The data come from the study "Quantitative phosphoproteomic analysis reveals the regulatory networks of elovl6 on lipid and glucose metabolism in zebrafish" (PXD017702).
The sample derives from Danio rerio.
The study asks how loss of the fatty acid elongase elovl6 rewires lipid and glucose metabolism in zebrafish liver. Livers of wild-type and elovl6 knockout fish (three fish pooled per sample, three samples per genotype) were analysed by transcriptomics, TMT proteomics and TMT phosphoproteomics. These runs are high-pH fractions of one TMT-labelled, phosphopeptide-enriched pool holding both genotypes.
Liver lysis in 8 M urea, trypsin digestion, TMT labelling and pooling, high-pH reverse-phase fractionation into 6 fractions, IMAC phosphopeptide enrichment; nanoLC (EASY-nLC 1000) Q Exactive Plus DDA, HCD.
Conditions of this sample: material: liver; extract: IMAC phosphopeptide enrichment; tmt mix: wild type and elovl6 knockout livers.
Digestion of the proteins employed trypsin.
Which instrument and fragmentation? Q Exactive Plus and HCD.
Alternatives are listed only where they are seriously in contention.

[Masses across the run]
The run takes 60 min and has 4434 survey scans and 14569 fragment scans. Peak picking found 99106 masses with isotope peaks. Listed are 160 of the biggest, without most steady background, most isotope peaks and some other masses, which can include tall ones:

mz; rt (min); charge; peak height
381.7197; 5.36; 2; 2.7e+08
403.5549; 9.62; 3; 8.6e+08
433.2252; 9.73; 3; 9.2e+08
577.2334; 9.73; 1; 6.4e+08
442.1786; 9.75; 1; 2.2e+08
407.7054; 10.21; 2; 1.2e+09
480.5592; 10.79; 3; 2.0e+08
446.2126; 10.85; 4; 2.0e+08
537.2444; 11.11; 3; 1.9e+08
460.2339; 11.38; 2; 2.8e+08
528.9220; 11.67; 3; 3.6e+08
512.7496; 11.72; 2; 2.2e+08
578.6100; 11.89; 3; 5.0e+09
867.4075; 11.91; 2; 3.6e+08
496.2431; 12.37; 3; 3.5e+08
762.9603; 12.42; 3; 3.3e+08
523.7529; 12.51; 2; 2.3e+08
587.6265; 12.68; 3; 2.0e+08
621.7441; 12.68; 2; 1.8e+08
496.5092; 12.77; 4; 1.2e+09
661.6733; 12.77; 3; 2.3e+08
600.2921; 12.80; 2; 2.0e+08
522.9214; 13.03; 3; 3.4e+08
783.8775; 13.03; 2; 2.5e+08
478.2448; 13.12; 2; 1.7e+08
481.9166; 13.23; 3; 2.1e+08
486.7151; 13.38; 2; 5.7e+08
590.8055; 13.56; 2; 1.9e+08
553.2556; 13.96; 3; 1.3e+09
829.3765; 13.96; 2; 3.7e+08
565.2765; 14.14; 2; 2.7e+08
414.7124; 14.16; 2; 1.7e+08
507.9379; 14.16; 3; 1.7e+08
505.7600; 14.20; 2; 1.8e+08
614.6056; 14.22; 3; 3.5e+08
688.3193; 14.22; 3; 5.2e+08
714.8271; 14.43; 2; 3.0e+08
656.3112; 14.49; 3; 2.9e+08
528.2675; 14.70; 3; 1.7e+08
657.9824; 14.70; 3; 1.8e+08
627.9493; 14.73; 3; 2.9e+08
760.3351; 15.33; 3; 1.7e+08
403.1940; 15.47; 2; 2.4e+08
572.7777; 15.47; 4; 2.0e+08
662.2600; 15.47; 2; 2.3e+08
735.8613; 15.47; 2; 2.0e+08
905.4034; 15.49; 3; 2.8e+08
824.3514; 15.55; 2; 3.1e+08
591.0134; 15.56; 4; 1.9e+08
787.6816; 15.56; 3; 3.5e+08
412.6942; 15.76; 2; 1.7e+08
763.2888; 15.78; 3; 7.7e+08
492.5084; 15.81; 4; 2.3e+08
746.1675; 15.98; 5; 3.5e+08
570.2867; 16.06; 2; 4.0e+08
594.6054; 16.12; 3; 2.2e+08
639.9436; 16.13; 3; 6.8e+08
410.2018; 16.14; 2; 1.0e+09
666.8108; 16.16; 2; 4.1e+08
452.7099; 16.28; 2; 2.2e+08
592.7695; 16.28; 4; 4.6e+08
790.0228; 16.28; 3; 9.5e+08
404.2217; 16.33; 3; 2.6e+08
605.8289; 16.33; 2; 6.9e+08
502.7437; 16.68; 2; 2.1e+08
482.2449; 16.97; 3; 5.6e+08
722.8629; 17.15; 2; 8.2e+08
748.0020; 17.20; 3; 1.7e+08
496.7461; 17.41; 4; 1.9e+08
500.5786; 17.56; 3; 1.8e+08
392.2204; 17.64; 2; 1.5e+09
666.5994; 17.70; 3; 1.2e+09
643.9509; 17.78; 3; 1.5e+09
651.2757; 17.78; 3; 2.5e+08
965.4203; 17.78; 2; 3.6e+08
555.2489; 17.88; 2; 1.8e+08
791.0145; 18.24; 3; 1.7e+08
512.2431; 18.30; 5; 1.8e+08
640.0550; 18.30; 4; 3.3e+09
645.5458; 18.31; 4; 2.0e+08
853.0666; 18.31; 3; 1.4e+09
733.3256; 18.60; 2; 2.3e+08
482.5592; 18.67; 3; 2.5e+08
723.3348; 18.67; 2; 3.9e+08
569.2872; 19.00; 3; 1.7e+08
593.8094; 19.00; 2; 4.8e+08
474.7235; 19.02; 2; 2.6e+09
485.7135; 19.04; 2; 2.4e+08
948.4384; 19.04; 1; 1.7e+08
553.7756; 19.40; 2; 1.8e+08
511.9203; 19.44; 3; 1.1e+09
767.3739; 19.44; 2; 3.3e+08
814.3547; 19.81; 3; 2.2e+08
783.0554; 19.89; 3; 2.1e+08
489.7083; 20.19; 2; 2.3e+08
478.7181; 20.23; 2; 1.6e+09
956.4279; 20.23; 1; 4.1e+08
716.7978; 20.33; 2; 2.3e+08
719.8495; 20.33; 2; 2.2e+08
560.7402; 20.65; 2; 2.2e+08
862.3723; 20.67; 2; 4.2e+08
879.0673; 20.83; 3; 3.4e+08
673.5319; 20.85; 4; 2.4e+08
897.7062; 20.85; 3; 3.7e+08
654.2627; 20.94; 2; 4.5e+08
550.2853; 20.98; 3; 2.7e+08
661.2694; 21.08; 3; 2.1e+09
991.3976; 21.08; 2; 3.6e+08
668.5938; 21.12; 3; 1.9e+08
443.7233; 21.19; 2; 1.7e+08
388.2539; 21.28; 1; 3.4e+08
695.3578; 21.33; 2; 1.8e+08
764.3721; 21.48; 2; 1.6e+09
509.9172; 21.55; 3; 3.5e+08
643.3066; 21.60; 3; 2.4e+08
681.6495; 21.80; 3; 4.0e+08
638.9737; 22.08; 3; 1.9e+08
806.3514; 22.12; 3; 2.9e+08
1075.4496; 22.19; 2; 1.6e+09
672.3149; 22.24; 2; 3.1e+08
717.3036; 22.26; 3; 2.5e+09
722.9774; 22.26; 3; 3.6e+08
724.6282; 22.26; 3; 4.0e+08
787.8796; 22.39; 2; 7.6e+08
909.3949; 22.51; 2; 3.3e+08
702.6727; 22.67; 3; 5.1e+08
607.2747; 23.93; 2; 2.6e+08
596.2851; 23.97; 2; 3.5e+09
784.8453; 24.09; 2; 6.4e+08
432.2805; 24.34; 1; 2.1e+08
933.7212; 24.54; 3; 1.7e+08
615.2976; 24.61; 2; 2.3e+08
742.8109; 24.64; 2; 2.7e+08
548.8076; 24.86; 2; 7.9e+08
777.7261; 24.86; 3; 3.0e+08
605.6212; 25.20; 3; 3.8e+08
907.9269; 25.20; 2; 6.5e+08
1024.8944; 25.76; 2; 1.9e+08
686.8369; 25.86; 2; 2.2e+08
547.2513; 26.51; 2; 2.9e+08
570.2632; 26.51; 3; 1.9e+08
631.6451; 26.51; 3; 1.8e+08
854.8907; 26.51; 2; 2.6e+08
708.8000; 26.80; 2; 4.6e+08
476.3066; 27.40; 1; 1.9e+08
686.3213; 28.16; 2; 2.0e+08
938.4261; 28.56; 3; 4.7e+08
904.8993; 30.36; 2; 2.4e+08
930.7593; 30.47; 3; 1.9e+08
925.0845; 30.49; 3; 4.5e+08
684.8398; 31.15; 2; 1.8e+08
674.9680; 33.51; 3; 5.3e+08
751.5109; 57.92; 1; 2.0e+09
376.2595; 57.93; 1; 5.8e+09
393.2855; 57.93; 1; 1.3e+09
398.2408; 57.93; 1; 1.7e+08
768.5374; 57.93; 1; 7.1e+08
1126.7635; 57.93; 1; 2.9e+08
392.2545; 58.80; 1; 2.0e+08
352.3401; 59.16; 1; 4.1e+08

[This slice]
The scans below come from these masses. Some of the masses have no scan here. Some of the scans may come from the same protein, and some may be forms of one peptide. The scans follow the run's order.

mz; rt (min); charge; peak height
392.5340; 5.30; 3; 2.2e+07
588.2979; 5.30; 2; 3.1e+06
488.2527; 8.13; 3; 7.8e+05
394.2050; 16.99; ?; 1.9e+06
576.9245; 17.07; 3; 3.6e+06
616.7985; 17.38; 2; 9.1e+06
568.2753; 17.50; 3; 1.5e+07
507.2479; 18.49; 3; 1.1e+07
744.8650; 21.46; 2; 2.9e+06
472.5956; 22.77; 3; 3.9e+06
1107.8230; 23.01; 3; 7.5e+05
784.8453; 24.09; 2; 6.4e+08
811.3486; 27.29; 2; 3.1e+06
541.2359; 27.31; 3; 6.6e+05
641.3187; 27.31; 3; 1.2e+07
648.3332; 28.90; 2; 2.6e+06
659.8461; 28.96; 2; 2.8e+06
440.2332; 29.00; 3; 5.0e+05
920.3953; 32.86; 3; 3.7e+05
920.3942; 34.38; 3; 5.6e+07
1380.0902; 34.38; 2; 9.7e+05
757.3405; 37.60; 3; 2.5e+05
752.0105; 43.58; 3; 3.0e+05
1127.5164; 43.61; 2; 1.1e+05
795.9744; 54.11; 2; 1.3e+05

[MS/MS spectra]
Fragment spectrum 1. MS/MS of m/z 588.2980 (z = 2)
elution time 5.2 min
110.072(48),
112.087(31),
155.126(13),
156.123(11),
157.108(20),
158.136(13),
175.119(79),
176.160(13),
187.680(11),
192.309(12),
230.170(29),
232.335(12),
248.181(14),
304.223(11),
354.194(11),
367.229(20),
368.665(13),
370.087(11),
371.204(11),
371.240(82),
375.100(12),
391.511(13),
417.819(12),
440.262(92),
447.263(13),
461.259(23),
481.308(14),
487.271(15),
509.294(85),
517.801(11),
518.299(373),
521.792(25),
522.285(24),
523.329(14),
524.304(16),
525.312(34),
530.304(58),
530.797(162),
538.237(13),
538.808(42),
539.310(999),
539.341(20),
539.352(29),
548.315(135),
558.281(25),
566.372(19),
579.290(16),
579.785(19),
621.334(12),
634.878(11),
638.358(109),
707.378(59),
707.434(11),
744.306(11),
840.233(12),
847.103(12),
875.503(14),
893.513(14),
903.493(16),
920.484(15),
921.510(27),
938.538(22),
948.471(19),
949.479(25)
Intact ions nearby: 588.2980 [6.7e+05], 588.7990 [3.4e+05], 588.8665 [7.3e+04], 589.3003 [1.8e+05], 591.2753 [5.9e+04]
Putative IDs:
- (+229.16)-HRDS(+79.97)PVR [probable, 95%]
Labelled peaks: 539.310 (prec-H3PO4++), 638.358 (b3), 440.262 (y4-H3PO4), 371.240 (y3), 175.119 (y1), 707.378 (b4-H3PO4), 110.072 (immonium H), 112.087 (immonium R-NH3), 230.170 (cleaved tag), 367.229 (b1), 157.108 (y1-H2O), 579.785 (prec-NH3++), 903.493 (b6-H3PO4), 579.290 (prec-H2O++), 523.329 (b2), 538.237 (y4), 621.334 (b3-NH3), 354.194 (b4-H3PO4++)

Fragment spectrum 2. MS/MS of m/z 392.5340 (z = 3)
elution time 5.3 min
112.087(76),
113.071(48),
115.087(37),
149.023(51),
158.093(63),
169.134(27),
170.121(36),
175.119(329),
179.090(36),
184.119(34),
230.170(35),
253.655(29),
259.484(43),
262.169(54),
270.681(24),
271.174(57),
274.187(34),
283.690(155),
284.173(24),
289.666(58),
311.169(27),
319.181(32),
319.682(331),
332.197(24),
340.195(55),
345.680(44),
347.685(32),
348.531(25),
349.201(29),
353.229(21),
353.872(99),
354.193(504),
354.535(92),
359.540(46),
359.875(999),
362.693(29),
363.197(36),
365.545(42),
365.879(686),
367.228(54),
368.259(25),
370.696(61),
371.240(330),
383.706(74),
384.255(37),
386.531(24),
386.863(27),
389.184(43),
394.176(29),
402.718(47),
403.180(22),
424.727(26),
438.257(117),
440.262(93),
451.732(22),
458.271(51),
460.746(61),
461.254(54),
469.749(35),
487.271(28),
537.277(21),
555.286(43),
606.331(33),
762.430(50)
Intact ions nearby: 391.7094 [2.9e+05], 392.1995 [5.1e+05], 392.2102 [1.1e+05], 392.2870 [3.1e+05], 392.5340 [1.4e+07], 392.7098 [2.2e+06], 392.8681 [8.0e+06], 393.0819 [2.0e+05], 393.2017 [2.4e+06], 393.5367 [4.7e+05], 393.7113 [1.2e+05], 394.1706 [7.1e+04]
The same neutral mass as scan 1, at another charge and at about the same time. Shared peaks include scan 1's b1, y1 and y3.
Putative IDs:
- (+229.16)-HRDS(+79.97)PVR [confident, 99%]
Labelled peaks: 359.875 (prec-H3PO4+++), 354.193 (b4-H3PO4++), 319.682 (b3++), 371.240 (y3), 175.119 (y1), 440.262 (y4-H3PO4), 112.087 (immonium R-NH3), 158.093 (y1-NH3), 367.228 (b1), 262.169 (b2++), 402.718 (b5-H3PO4++), 555.286 (y5-H3PO4), 230.170 (cleaved tag), 274.187 (y2), 184.119 (b1++), 253.655 (b2-NH3++), 394.176 (b4-H2O++), 311.169 (b3-NH3++), 386.863 (prec-H2O+++ 13C), 386.531 (prec-H2O+++), 403.180 (b4++), 353.229 (y3-H2O)

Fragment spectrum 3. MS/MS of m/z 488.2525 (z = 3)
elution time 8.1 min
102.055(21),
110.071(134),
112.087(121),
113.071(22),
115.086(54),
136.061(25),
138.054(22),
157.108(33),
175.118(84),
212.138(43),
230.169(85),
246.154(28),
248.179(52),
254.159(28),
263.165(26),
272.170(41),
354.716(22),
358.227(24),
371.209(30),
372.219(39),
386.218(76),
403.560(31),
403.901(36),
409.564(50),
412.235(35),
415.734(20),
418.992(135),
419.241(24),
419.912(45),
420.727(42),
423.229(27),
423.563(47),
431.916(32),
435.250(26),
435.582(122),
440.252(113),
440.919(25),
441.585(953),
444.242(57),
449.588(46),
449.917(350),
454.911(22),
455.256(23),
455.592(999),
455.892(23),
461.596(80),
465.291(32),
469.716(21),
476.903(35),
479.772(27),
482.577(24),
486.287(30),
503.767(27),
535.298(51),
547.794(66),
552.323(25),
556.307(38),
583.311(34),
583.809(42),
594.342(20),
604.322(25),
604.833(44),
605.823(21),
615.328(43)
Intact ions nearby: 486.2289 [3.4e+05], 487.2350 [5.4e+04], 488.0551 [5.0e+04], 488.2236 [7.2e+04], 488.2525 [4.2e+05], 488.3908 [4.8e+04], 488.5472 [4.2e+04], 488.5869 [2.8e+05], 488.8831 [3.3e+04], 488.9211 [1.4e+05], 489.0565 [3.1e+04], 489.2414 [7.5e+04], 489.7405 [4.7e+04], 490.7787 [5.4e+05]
Putative IDs:
- (+229.16)-QQERS(+79.97)PRPR [confident, 99%]
Labelled peaks: 455.592 (prec-H3PO4+++), 112.087 (immonium R-NH3), 440.252 (y7-H3PO4++), 230.169 (cleaved tag), 175.118 (y1), 386.218 (b4++), 615.328 (b3), 420.727 (b5-H3PO4++), 272.170 (y2), 157.108 (y1-H2O), 486.287 (b2), 254.159 (y2-H2O), 263.165 (y4++), 482.577 (prec-NH3+++), 358.227 (b1), 102.055 (immonium E), 469.716 (b5++), 594.342 (y5-H3PO4)

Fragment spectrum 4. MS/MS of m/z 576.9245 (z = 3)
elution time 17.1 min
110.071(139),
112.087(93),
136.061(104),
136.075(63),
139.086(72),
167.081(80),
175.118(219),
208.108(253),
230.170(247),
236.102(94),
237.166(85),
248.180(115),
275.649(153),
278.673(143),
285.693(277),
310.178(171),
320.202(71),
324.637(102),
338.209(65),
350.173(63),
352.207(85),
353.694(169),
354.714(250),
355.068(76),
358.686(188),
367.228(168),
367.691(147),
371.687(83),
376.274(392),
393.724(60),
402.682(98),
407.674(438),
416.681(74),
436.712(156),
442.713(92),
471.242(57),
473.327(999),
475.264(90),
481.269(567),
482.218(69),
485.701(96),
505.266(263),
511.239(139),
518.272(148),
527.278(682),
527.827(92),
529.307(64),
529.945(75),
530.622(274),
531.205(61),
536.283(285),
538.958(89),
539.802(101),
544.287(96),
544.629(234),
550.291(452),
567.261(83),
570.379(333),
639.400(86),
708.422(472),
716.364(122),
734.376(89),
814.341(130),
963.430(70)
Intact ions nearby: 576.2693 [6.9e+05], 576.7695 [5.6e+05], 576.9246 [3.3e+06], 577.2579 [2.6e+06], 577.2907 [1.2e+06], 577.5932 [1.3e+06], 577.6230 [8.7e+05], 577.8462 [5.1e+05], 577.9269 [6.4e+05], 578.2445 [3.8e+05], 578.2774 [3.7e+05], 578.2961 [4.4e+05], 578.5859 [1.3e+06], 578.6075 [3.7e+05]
Putative IDs:
- (+229.16)-HNS(+79.97)PSC(+57.02)S(+79.97)PPK(+229.16) [confident, 99%]
Labelled peaks: 473.327 (y2), 481.269 (b2), 550.291 (b3-H3PO4), 407.674 (b5-H2O++), 376.274 (y1), 570.379 (y3), 285.693 (y3++), 230.170 (cleaved tag), 367.228 (b1), 275.649 (b3-H3PO4++), 367.691 (b5-H3PO4++), 110.071 (immonium H), 814.341 (b5-H2O), 324.637 (b3++), 734.376 (b5-H3PO4), 639.400 (y4-H3PO4), 237.166 (y2++), 416.681 (b5++), 320.202 (y4-H3PO4++), 531.205 (b7-H3PO4++)

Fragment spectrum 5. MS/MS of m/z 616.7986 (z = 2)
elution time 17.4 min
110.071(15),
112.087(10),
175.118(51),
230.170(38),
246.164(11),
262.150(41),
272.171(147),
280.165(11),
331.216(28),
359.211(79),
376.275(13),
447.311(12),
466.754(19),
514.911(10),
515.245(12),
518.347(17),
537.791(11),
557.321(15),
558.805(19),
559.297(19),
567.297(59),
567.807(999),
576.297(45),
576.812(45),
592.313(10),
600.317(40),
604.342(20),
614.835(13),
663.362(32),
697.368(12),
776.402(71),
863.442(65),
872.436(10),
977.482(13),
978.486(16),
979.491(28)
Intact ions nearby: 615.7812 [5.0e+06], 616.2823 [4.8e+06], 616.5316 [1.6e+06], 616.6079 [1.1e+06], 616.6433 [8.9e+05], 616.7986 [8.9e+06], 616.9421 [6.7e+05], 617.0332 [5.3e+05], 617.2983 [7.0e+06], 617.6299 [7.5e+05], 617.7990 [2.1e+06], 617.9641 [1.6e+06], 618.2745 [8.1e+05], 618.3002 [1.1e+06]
Putative IDs:
- (+229.16)-EPSGPPS(+79.97)PR [confident, 99%]
Labelled peaks: 567.807 (prec-H3PO4++), 272.171 (y2), 359.211 (b1), 863.442 (b7-H3PO4), 175.118 (y1), 600.317 (b4), 230.170 (cleaved tag), 331.216 (a1), 697.368 (b5), 112.087 (immonium R-NH3), 592.313 (y6-H3PO4)

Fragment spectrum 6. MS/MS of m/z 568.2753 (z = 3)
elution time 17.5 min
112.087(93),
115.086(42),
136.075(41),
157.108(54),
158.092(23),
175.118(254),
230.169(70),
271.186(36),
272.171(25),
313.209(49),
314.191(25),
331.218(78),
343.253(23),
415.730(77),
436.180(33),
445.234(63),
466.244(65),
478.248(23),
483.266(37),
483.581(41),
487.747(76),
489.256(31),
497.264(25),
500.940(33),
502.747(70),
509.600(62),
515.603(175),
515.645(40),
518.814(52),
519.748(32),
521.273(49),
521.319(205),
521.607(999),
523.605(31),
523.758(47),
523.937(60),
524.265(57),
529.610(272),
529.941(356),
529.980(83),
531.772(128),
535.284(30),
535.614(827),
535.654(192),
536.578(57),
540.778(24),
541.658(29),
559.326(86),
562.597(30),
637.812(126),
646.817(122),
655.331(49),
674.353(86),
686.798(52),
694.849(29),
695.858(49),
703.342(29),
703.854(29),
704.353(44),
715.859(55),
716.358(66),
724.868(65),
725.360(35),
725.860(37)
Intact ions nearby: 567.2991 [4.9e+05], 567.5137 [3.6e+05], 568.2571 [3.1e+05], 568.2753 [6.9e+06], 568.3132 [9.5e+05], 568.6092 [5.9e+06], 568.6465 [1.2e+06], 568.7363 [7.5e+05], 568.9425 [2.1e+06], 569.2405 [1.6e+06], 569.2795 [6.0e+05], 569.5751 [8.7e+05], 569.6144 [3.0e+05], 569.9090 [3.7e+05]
Putative IDs:
- (+229.16)-LSEDRYS(+79.97)PDRR [confident, 99%]
Labelled peaks: 535.614 (prec-H3PO4+++), 175.118 (y1), 531.772 (b7-H3PO4++), 637.812 (b9-H3PO4++), 112.087 (immonium R-NH3), 559.326 (b3), 674.353 (b4), 331.218 (y2), 415.730 (b5++), 230.169 (cleaved tag), 716.358 (b10-H3PO4++ 13C), 466.244 (y7-H3PO4++), 715.859 (b10-H3PO4++), 157.108 (y1-H2O), 686.798 (b9++), 313.209 (y2-H2O), 523.758 (y8-H3PO4++), 136.075 (immonium Y), 562.597 (prec-NH3+++), 497.264 (b6++), 314.191 (y2-NH3), 158.092 (y1-NH3), 343.253 (b1)

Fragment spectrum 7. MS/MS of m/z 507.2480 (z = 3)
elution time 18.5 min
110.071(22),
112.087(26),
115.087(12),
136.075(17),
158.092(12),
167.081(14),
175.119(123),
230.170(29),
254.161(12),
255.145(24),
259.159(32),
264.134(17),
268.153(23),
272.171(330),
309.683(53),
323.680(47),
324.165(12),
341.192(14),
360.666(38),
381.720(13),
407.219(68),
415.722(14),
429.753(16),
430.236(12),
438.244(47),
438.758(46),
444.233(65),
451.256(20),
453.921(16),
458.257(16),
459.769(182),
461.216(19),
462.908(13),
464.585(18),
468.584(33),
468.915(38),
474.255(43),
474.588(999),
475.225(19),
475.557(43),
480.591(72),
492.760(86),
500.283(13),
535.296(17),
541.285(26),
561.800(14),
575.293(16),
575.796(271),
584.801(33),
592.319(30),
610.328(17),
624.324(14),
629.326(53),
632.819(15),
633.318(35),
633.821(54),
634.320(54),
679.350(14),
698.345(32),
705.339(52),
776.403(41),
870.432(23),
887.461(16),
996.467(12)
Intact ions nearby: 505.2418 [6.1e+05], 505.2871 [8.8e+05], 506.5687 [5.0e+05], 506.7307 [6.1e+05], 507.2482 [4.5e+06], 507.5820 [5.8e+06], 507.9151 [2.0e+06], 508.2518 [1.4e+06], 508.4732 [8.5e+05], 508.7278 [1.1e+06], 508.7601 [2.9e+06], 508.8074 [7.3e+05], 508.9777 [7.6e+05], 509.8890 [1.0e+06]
Compared with scan 5, this peptide measures about 287.14 Da heavier. Shared peaks include scan 5's y1 and y2. Shifted by that mass: scan 5's b4 to 887.461 (b6 here).
Putative IDs:
- (+229.16)-MREPSGPPS(+79.97)PR [confident, 99%]
Labelled peaks: 474.588 (prec-H3PO4+++), 272.171 (y2), 575.796 (b9-H3PO4++), 175.119 (y1), 492.760 (b7++), 444.233 (b6++), 629.326 (b3-NH3), 438.244 (y4-H3PO4), 323.680 (b3++), 776.403 (y8-H3PO4), 259.159 (b2++), 592.319 (y6-H3PO4), 230.170 (cleaved tag), 112.087 (immonium R-NH3), 541.285 (b8++), 255.145 (y2-NH3), 870.432 (b6-NH3), 268.153 (y5-H3PO4++), 535.296 (y5-H3PO4), 887.461 (b6), 415.722 (b5++), 679.350 (y7-H3PO4), 624.324 (b10-H3PO4++), 341.192 (y3-H3PO4), 500.283 (b2-NH3), 158.092 (y1-NH3), 254.161 (y2-H2O)

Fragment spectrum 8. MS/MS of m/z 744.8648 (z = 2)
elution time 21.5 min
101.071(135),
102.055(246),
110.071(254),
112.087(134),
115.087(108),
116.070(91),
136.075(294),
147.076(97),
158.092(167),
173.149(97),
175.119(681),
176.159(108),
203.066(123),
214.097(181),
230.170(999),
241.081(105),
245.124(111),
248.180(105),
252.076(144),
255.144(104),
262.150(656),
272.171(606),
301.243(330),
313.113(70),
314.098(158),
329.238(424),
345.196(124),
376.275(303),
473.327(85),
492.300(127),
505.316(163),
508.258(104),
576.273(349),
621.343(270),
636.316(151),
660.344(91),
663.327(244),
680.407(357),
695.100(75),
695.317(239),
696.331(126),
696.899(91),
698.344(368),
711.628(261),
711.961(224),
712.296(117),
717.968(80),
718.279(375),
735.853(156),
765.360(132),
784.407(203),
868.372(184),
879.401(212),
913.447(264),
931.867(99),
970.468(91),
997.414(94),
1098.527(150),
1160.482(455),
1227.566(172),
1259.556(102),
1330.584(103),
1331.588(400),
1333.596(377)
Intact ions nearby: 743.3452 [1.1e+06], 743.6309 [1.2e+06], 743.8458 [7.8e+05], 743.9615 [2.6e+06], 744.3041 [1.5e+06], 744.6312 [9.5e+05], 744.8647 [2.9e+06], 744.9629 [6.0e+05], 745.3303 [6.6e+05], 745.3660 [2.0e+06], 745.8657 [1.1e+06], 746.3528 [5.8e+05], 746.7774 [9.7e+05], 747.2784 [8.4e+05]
Putative IDs:
- (+229.16)-VYEYEGQESR [confident, 99%]
Labelled peaks: 230.170 (cleaved tag), 175.119 (y1), 262.150 (y2), 1160.482 (y9), 329.238 (b1), 576.273 (y5), 301.243 (a1), 136.075 (immonium Y), 621.343 (b3), 913.447 (b5), 102.055 (immonium E), 784.407 (b4), 868.372 (y7), 1227.566 (b8), 158.092 (y1-NH3), 735.853 (prec-H2O++), 1098.527 (b7), 101.071 (immonium Q), 112.087 (immonium R-NH3), 492.300 (b2), 245.124 (y2-NH3), 997.414 (y8), 970.468 (b6)

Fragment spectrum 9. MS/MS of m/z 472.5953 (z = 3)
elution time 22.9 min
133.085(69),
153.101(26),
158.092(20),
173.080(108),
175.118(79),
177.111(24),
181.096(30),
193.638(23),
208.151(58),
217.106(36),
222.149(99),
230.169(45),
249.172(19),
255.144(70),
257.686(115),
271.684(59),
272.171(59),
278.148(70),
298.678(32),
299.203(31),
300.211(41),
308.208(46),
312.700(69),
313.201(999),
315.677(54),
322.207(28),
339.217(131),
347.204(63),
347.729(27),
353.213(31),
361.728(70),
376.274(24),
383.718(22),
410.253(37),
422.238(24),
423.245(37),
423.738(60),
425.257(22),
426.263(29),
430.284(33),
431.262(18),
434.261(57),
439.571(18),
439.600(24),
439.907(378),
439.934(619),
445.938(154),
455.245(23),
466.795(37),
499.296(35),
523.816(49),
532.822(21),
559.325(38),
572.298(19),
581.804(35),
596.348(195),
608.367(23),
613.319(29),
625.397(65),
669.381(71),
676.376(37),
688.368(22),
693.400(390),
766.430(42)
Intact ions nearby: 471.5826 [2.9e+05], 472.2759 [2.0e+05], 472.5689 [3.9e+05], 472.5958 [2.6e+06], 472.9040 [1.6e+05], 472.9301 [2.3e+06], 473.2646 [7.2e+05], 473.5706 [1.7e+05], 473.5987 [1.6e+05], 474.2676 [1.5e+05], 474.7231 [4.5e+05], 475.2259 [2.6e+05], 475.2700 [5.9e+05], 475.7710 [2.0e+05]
Putative IDs:
- (+229.16)-RGVT(+79.97)PPLNPR [confident, 99%]
Labelled peaks: 313.201 (b4-H3PO4++), 439.934 (prec-H3PO4+++), 693.400 (y6), 596.348 (y5), 222.149 (b2++), 175.118 (y1), 255.144 (y2-NH3), 361.728 (b5-H3PO4++), 625.397 (b4-H3PO4), 347.204 (y6++), 271.684 (b3++), 272.171 (y2), 523.816 (b8-H3PO4++), 230.169 (cleaved tag), 466.795 (b7-H3PO4++), 410.253 (b6-H3PO4++), 676.376 (y6-NH3), 499.296 (y4), 298.678 (y5++), 426.263 (b2-NH3), 422.238 (internal PPLN), 193.638 (b1++), 158.092 (y1-NH3)

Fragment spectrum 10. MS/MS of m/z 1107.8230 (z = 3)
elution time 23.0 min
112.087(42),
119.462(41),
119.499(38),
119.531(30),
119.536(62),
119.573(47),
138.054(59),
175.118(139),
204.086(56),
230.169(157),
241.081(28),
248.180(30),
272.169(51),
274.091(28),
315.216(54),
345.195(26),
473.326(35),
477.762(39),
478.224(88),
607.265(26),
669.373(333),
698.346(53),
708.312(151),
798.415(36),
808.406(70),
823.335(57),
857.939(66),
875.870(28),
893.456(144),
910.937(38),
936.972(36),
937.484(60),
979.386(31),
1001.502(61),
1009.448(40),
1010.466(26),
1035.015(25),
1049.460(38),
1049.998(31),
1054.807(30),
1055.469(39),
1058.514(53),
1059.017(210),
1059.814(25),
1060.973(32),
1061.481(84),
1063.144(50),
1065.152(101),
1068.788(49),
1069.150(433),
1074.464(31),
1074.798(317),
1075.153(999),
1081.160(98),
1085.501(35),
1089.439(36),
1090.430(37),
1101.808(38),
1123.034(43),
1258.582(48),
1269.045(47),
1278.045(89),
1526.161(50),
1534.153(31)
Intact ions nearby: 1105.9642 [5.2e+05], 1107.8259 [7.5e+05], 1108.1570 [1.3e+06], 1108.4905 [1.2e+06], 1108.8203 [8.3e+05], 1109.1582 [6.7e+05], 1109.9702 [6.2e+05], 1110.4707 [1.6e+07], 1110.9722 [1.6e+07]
Putative IDs:
- (+229.16)-PLNDERPTSTSSTVASEDQSS(+79.97)DTESSER [possible, 50%]
- (+229.16)-PLNDERPTSTSSTVASEDQS(+79.97)SDTESSER [possible, 50%]
Positional isomers that this scan does not fully resolve.
Labelled peaks, assuming the first: 1075.153 (prec-H3PO4+++), 669.373 (b4), 1059.017 (b18++), 230.169 (cleaved tag), 708.312 (y6), 893.456 (b15++), 175.118 (y1), 1278.045 (y24-H3PO4++), 478.224 (y4), 808.406 (b13++), 857.939 (b14++), 1001.502 (b17++), 937.484 (b6-NH3), 823.335 (y7), 1258.582 (b22-H3PO4++), 1123.034 (b19++), 112.087 (immonium R-NH3), 477.762 (b6++), 1101.808 (prec-H2O+++), 936.972 (b16++), 798.415 (b5), 979.386 (y9-H3PO4), 1049.998 (b18-H2O++), 607.265 (y5)

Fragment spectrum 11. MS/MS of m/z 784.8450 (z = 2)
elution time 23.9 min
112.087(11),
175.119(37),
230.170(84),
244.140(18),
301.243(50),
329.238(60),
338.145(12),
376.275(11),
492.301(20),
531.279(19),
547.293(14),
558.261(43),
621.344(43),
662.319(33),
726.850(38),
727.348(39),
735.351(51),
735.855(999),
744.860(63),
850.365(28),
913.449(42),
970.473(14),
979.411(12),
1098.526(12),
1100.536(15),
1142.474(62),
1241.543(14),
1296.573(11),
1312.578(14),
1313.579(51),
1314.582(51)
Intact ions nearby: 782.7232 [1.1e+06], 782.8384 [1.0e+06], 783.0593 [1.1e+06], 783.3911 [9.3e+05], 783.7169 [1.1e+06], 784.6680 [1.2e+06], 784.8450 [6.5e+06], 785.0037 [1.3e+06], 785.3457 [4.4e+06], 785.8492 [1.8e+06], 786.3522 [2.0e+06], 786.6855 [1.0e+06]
Compared with scan 8, this peptide measures about 79.96 Da heavier. Shared peaks include that scan's b1, b2, b3, b5, b6, b7 and y1.
Putative IDs:
- (+229.16)-VYEYEGQES(+79.97)R [confident, 99%]
Labelled peaks: 735.855 (prec-H3PO4++), 230.170 (cleaved tag), 1142.474 (y9-H3PO4), 329.238 (b1), 301.243 (a1), 558.261 (y5-H3PO4), 621.344 (b3), 913.449 (b5), 175.119 (y1), 850.365 (y7-H3PO4), 492.301 (b2), 244.140 (y2-H3PO4), 970.473 (b6), 1098.526 (b7), 979.411 (y8-H3PO4), 112.087 (immonium R-NH3)

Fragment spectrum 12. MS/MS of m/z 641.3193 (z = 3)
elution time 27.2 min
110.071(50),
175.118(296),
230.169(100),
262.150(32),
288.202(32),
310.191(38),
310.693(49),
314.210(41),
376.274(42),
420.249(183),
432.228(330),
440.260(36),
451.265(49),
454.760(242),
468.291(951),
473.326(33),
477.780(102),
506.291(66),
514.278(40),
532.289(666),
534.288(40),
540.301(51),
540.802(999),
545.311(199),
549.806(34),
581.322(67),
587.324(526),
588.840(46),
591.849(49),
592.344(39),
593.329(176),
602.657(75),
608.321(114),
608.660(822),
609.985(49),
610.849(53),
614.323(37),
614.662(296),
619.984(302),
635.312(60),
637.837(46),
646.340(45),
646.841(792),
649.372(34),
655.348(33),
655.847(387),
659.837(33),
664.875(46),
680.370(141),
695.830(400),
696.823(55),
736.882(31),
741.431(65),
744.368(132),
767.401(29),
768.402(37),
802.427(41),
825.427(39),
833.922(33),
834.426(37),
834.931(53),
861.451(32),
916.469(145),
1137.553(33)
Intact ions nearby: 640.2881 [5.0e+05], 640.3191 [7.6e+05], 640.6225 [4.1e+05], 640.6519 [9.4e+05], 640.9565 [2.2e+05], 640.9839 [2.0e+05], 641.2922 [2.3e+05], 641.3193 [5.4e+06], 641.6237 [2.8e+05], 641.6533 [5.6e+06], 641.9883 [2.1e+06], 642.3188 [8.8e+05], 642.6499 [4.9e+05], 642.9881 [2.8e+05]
Putative IDs:
- (+229.16)-SDIPVGRGS(+79.97)PDPM(+15.99)IR [confident, 99%]
Labelled peaks: 540.802 (b9-H3PO4++), 468.291 (y4-CH4SO), 608.660 (prec-H3PO4+++), 646.841 (b11-H3PO4++), 532.289 (y4), 695.830 (b11++), 432.228 (b2), 619.984 (prec-CH4SO+++), 175.118 (y1), 545.311 (b3), 680.370 (y6-CH4SO), 744.368 (y6), 477.780 (b7++), 230.169 (cleaved tag), 506.291 (b8++), 741.431 (b5), 635.312 (prec-H2O+++), 514.278 (y4-H2O), 825.427 (b14-H3PO4++), 288.202 (y2)

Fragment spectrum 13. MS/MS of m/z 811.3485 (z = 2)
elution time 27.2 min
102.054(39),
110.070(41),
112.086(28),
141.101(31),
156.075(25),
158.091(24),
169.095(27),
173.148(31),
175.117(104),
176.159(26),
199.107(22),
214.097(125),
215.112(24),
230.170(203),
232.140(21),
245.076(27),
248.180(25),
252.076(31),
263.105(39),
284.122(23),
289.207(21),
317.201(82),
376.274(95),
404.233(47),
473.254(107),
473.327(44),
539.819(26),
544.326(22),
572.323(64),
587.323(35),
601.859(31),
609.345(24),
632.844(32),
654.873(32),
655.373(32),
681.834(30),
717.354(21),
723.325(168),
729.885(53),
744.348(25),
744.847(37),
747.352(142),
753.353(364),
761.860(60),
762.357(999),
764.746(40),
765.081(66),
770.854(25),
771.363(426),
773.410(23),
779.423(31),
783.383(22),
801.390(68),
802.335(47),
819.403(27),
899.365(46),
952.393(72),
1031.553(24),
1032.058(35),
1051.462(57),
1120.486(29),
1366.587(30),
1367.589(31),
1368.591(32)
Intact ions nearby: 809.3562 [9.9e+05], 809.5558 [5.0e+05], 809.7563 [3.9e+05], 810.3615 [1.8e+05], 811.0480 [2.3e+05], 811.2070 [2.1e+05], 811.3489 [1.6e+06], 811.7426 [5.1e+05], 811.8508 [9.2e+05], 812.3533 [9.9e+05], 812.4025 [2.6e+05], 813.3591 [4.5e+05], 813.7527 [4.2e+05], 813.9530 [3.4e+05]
Putative IDs:
- (+229.16)-SSS(+79.97)VGGDMC(+57.02)SLGR [confident, 98%]
Labelled peaks: 762.357 (prec-H3PO4++), 230.170 (cleaved tag), 723.325 (y6), 473.254 (b3-H3PO4), 175.117 (y1), 317.201 (b1), 952.393 (y9), 801.390 (b7-H3PO4), 572.323 (b4-H3PO4), 1051.462 (y10), 404.233 (b2), 802.335 (prec-H2O++), 899.365 (b7), 1120.486 (y11-H3PO4), 112.086 (immonium R-NH3), 158.091 (y1-NH3), 215.112 (y2-NH3), 289.207 (a1), 232.140 (y2)

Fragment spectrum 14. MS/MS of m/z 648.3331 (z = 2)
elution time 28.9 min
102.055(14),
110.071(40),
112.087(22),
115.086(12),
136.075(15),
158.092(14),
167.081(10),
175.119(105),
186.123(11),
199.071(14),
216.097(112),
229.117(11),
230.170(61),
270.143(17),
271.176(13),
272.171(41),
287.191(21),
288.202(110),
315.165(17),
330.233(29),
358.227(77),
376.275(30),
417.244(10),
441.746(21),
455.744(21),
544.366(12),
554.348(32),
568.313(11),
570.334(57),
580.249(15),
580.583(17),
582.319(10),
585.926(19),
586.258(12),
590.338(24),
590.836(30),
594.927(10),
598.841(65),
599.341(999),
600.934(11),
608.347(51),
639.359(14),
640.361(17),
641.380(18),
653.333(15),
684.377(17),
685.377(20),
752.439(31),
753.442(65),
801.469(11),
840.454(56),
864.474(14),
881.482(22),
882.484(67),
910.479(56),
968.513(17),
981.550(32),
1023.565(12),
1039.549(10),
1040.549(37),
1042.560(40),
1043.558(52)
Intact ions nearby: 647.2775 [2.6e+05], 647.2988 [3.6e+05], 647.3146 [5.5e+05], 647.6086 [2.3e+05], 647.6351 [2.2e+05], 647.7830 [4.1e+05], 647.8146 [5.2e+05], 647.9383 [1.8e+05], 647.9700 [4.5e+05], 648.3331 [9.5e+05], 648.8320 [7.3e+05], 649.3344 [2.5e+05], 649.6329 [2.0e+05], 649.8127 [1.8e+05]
Putative IDs:
- (+229.16)-GAPVSAS(+79.97)ELR [probable, 95%]
- (+229.16)-GAPVS(+79.97)ASELR [unlikely, 5%]
Positional isomers that this scan does not fully resolve.
Labelled peaks, assuming the first: 599.341 (prec-H3PO4++), 288.202 (y2), 175.119 (y1), 358.227 (b2), 230.170 (cleaved tag), 840.454 (y8-H3PO4), 910.479 (b8-H3PO4), 554.348 (b4), 330.233 (a2), 112.087 (immonium R-NH3), 287.191 (b1), 641.380 (b5), 158.092 (y1-NH3), 102.055 (immonium E), 271.176 (y2-NH3), 1023.565 (b9-H3PO4), 417.244 (y3)

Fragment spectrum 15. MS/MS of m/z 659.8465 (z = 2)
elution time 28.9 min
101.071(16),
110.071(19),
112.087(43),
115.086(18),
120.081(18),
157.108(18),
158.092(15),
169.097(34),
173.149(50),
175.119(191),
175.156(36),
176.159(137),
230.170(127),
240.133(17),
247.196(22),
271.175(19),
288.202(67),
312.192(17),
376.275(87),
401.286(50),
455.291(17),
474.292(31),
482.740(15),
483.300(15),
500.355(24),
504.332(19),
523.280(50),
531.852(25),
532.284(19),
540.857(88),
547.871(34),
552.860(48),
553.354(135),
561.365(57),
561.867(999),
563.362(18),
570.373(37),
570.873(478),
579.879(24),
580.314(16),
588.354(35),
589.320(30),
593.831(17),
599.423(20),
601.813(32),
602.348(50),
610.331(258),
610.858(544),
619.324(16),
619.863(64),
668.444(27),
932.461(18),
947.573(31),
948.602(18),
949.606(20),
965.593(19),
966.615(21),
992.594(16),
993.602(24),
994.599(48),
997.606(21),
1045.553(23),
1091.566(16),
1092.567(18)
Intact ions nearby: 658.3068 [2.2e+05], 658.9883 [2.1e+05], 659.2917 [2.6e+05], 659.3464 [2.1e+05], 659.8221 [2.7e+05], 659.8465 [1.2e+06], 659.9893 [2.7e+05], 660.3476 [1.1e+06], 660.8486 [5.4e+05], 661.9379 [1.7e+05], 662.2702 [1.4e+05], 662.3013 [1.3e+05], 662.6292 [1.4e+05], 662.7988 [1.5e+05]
Putative IDs:
- (+229.16)-S(+79.97)RS(+79.97)VVILR [probable, 95%]
Labelled peaks: 610.858 (prec-H3PO4++), 175.119 (y1), 230.170 (cleaved tag), 288.202 (y2), 401.286 (y3), 112.087 (immonium R-NH3), 668.444 (y6-H3PO4), 500.355 (y4), 599.423 (y5), 271.175 (y2-NH3), 157.108 (y1-H2O), 455.291 (b2-H3PO4), 158.092 (y1-NH3)

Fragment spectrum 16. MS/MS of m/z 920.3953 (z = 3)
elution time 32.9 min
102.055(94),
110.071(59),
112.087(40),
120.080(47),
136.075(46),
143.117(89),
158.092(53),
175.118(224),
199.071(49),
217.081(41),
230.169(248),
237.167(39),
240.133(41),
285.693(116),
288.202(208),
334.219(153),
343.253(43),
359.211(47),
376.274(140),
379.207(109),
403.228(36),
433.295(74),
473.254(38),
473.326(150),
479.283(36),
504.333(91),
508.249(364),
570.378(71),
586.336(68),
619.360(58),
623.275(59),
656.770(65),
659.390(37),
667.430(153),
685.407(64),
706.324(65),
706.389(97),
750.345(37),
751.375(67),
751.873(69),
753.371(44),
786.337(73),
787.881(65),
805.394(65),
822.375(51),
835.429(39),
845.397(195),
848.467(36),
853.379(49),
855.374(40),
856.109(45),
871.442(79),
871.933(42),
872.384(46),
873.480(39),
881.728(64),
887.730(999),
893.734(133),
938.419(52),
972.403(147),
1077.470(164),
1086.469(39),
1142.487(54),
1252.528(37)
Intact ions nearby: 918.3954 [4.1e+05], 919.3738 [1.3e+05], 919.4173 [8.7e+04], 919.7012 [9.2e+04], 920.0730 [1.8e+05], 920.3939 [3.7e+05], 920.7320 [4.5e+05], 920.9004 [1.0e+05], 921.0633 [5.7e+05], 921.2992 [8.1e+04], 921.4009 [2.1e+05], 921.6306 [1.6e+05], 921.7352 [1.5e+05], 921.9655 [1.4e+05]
Putative IDs:
- (+229.16)-ENLVYNEREES(+79.97)DGEYDEFGR [confident, 99%]
Labelled peaks: 887.730 (prec-H3PO4+++), 508.249 (y4), 230.169 (cleaved tag), 175.118 (y1), 845.397 (b12-H3PO4++), 1077.470 (b16-H3PO4++), 972.403 (y8), 379.207 (y3), 102.055 (immonium E), 786.337 (y6), 586.336 (b3), 787.881 (b11-H3PO4++), 685.407 (b4), 623.275 (y5), 158.092 (y1-NH3), 938.419 (b14-H3PO4++), 120.080 (immonium F), 359.211 (b1), 136.075 (immonium Y), 753.371 (b10++), 112.087 (immonium R-NH3), 473.254 (b2), 848.467 (b5)

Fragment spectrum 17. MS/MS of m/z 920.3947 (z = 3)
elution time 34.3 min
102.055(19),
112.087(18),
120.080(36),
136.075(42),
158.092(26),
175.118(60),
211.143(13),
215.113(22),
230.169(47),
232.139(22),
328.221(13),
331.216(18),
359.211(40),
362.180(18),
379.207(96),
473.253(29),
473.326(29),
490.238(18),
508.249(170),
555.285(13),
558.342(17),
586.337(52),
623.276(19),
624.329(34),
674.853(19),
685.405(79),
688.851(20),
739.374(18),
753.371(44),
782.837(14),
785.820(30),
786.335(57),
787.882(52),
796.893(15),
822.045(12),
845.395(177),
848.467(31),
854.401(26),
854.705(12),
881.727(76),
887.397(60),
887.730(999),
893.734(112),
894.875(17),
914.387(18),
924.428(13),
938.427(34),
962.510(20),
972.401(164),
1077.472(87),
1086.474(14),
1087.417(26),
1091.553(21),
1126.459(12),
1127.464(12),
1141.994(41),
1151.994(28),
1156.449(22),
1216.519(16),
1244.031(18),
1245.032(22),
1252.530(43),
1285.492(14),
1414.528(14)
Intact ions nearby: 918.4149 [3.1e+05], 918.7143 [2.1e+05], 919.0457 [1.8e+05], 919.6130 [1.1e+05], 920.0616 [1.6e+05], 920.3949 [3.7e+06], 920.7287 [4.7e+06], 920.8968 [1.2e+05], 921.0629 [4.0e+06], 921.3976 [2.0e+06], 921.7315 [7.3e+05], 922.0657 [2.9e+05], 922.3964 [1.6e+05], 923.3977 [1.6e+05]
The same precursor as scan 16. Shared peaks include that scan's b5, b10++, y1, y3, y4, y5, y6 and y8.
Putative IDs:
- (+229.16)-ENLVYNEREES(+79.97)DGEYDEFGR [confident, 99%]
Labelled peaks: 887.730 (prec-H3PO4+++), 845.395 (b12-H3PO4++), 508.249 (y4), 972.401 (y8), 379.207 (y3), 1077.472 (b16-H3PO4++), 685.405 (b4), 175.118 (y1), 786.335 (y6), 586.337 (b3), 787.882 (b11-H3PO4++), 230.169 (cleaved tag), 753.371 (b10++), 136.075 (immonium Y), 1141.994 (b17-H3PO4++), 359.211 (b1), 120.080 (immonium F), 624.329 (b8++), 938.427 (b14-H3PO4++), 848.467 (b5), 785.820 (y13-H3PO4++), 473.253 (b2), 1151.994 (y19-H3PO4++), 158.092 (y1-NH3), 1087.417 (y9), 1156.449 (y10-H3PO4), 232.139 (y2), 215.113 (y2-NH3), 1091.553 (b7), 688.851 (b9++), 962.510 (b6), 102.055 (immonium E), 623.276 (y5), 362.180 (y3-NH3), 112.087 (immonium R-NH3), 331.216 (a1), 914.387 (prec-H2O+++), 1244.031 (b19-H3PO4++), 490.238 (y4-H2O), 558.342 (a3), 1414.528 (y12-H3PO4), 1285.492 (y11-H3PO4), 1126.459 (b16++)

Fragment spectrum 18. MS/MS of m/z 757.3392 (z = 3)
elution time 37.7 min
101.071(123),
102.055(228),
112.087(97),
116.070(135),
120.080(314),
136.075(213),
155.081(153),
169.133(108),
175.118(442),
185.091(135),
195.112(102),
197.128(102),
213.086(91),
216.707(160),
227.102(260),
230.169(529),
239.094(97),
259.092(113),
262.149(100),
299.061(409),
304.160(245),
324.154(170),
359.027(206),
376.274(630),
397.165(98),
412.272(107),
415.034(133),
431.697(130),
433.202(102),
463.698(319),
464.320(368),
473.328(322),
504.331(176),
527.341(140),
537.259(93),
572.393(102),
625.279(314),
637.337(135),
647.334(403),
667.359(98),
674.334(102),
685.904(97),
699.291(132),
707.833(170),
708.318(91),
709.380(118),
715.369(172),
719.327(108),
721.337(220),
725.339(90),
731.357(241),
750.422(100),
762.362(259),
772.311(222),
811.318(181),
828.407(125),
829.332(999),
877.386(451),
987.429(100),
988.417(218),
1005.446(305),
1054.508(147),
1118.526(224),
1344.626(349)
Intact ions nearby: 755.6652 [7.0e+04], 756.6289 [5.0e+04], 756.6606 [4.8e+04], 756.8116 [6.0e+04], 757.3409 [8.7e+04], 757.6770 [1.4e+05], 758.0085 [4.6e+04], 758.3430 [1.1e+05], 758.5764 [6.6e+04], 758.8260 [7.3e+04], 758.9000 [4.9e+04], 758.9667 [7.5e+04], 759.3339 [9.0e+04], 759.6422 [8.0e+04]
Putative IDs:
- (+229.16)-S(+79.97)IDM(+15.99)GPPELQDDTLEER [confident, 99%]
Labelled peaks: 829.332 (b5), 230.169 (cleaved tag), 877.386 (y7), 175.118 (y1), 647.334 (y5), 1344.626 (y11), 625.279 (b3), 1005.446 (y8), 227.102 (internal PE), 762.362 (y6), 304.160 (y2), 731.357 (b5-H3PO4), 102.055 (immonium E), 1118.526 (y9), 772.311 (b4), 721.337 (y12++), 988.417 (y8-NH3), 811.318 (b5-H2O), 324.154 (internal PPE), 155.081 (internal GP), 1054.508 (b8-H3PO4), 828.407 (b6-H3PO4), 101.071 (immonium Q), 259.092 (internal EE), 412.272 (b2-H3PO4), 195.112 (internal PP), 674.334 (b4-H3PO4), 433.202 (y3), 987.429 (y8-H2O), 397.165 (b1), 112.087 (immonium R-NH3), 708.318 (b4-CH4SO)

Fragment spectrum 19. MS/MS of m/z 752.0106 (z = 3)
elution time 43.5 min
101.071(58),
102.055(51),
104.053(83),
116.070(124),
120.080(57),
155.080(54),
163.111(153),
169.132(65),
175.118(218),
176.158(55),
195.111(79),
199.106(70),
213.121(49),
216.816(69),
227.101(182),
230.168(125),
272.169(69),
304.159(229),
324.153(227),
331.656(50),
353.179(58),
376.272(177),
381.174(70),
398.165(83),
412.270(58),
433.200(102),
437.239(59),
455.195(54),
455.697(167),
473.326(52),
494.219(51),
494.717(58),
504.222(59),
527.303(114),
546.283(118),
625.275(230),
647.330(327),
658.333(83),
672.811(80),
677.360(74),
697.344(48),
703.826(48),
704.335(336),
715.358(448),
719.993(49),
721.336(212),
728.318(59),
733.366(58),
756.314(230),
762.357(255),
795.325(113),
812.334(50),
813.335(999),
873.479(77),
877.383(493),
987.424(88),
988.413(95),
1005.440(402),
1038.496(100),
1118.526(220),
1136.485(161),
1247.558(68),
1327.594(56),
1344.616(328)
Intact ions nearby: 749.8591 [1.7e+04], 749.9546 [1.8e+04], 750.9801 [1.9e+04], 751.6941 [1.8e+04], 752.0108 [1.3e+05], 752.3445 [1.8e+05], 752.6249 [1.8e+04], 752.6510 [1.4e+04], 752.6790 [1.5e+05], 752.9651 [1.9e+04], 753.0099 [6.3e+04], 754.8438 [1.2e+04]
Against scan 18, the neutral mass is about 15.99 Da lighter. Shared peaks include scan 18's y3, y5, y6, y7, y8, y9, y11 and y12++. Moved by the same mass: scan 18's b4 to 756.314, b5 to 813.335.
Putative IDs:
- (+229.16)-S(+79.97)IDMGPPELQDDTLEER [confident, 99%]
Labelled peaks: 813.335 (b5), 877.383 (y7), 715.358 (b5-H3PO4), 1005.440 (y8), 1344.616 (y11), 647.330 (y5), 762.357 (y6), 756.314 (b4), 625.275 (b3), 304.159 (y2), 324.153 (internal PPE), 1118.526 (y9), 175.118 (y1), 721.336 (y12++), 227.101 (internal PE), 1136.485 (b8), 230.168 (cleaved tag), 546.283 (y4), 527.303 (b3-H3PO4), 795.325 (b5-H2O), 433.200 (y3), 1038.496 (b8-H3PO4), 988.413 (y8-NH3), 987.424 (y8-H2O), 658.333 (b4-H3PO4), 104.053 (immonium M), 672.811 (y11++), 195.111 (internal PP), 381.174 (internal GPPE), 199.106 (internal PE-CO), 1247.558 (y10), 437.239 (internal PPEL), 728.318 (a4), 101.071 (immonium Q), 494.717 (y8-H2O++ 13C), 412.270 (b2-H3PO4), 1327.594 (y11-NH3), 155.080 (internal GP), 494.219 (y8-H2O++), 102.055 (immonium E)

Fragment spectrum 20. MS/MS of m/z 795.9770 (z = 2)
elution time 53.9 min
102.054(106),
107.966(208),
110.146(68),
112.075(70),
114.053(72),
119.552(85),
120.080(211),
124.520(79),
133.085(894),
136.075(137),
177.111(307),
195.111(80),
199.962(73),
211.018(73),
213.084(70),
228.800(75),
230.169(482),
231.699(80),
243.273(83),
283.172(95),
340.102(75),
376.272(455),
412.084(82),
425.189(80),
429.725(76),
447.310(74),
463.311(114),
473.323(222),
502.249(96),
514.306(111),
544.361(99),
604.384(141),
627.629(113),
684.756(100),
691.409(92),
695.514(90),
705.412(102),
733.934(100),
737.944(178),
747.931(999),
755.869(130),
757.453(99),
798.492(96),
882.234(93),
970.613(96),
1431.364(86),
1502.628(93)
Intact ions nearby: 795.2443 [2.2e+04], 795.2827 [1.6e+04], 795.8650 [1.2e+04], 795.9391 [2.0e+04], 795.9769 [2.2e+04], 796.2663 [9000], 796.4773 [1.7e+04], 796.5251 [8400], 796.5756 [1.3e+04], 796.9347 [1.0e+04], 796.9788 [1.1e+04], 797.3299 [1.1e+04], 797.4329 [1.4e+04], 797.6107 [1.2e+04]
Putative IDs: unknown

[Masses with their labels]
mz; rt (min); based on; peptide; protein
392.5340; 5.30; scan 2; (+229.16)-HRDS(+79.97)PVR; snip1
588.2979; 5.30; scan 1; (+229.16)-HRDS(+79.97)PVR; snip1
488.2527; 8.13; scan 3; (+229.16)-QQERS(+79.97)PRPR; snip1
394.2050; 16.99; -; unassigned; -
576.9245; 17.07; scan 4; (+229.16)-HNS(+79.97)PSC(+57.02)S(+79.97)PPK(+229.16); tcp11l2
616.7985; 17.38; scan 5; (+229.16)-EPSGPPS(+79.97)PR; chchd3a
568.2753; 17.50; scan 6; (+229.16)-LSEDRYS(+79.97)PDRR; a variant or close relative of rims2b
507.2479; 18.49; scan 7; (+229.16)-MREPSGPPS(+79.97)PR; chchd3a
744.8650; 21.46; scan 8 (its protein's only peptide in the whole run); (+229.16)-VYEYEGQESR; dsg2l (rests on one peptide)
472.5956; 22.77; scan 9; (+229.16)-RGVT(+79.97)PPLNPR; rbm6
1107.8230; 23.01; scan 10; (+229.16)-PLNDERPTSTSSTVASEDQSS(+79.97)DTESSER (site uncertain); tcp11l2
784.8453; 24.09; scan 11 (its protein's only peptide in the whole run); (+229.16)-VYEYEGQES(+79.97)R; dsg2l (rests on one peptide)
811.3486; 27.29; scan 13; (+229.16)-SSS(+79.97)VGGDMC(+57.02)SLGR; rims2b
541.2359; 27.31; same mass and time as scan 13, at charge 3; (+229.16)-SSS(+79.97)VGGDMC(+57.02)SLGR; rims2b
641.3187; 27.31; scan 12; (+229.16)-SDIPVGRGS(+79.97)PDPM(+15.99)IR; rbm6
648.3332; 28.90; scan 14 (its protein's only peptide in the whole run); (+229.16)-GAPVSAS(+79.97)ELR (site uncertain); mknk2b (rests on one peptide)
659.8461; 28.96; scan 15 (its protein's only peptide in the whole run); (+229.16)-S(+79.97)RS(+79.97)VVILR; sonb (rests on one peptide)
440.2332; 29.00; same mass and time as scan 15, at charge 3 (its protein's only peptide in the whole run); (+229.16)-S(+79.97)RS(+79.97)VVILR; sonb (rests on one peptide)
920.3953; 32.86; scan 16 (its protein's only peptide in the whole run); (+229.16)-ENLVYNEREES(+79.97)DGEYDEFGR; zranb2 (rests on one peptide)
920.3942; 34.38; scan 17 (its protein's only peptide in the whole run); (+229.16)-ENLVYNEREES(+79.97)DGEYDEFGR; zranb2 (rests on one peptide)
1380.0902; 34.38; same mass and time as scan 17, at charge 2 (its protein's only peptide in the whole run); (+229.16)-ENLVYNEREES(+79.97)DGEYDEFGR; zranb2 (rests on one peptide)
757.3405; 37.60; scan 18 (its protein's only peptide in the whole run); (+229.16)-S(+79.97)IDM(+15.99)GPPELQDDTLEER; kalrna (rests on one peptide)
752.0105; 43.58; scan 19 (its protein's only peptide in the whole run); (+229.16)-S(+79.97)IDMGPPELQDDTLEER; kalrna (rests on one peptide)
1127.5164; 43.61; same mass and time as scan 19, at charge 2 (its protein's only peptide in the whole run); (+229.16)-S(+79.97)IDMGPPELQDDTLEER; kalrna (rests on one peptide)
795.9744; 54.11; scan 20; unassigned; -

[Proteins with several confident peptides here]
- Scans 1, 2 and 3: 2 peptides of Smad nuclear-interacting protein (snip1, Q4V8W8). These scans cover residues 7-13 and 74-82 of its 374 residues.
- Scans 4 and 10: 2 peptides of T-complex protein 11-like protein 2 isoform X1 (tcp11l2, A0AC58J673). These scans cover residues 2-29 and 54-63 of its 529 residues.
- Scans 5 and 7: 2 peptides of Coiled-coil-helix-coiled-coil-helix domain containing 3a isoform X1 (chchd3a, A0AC58J6A6). These scans cover residues 36-46 of its 430 residues.
- Scans 6 and 13: 2 peptides of Regulating synaptic membrane exocytosis protein 2 isoform X1 (rims2b, A0AC58I091) or of its close relatives.
- Scans 9 and 12: 2 peptides of Uncharacterized protein rbm6 isoform X1 (rbm6, A0A8M2BDH1). These scans cover residues 340-349 and 389-403 of its 1448 residues.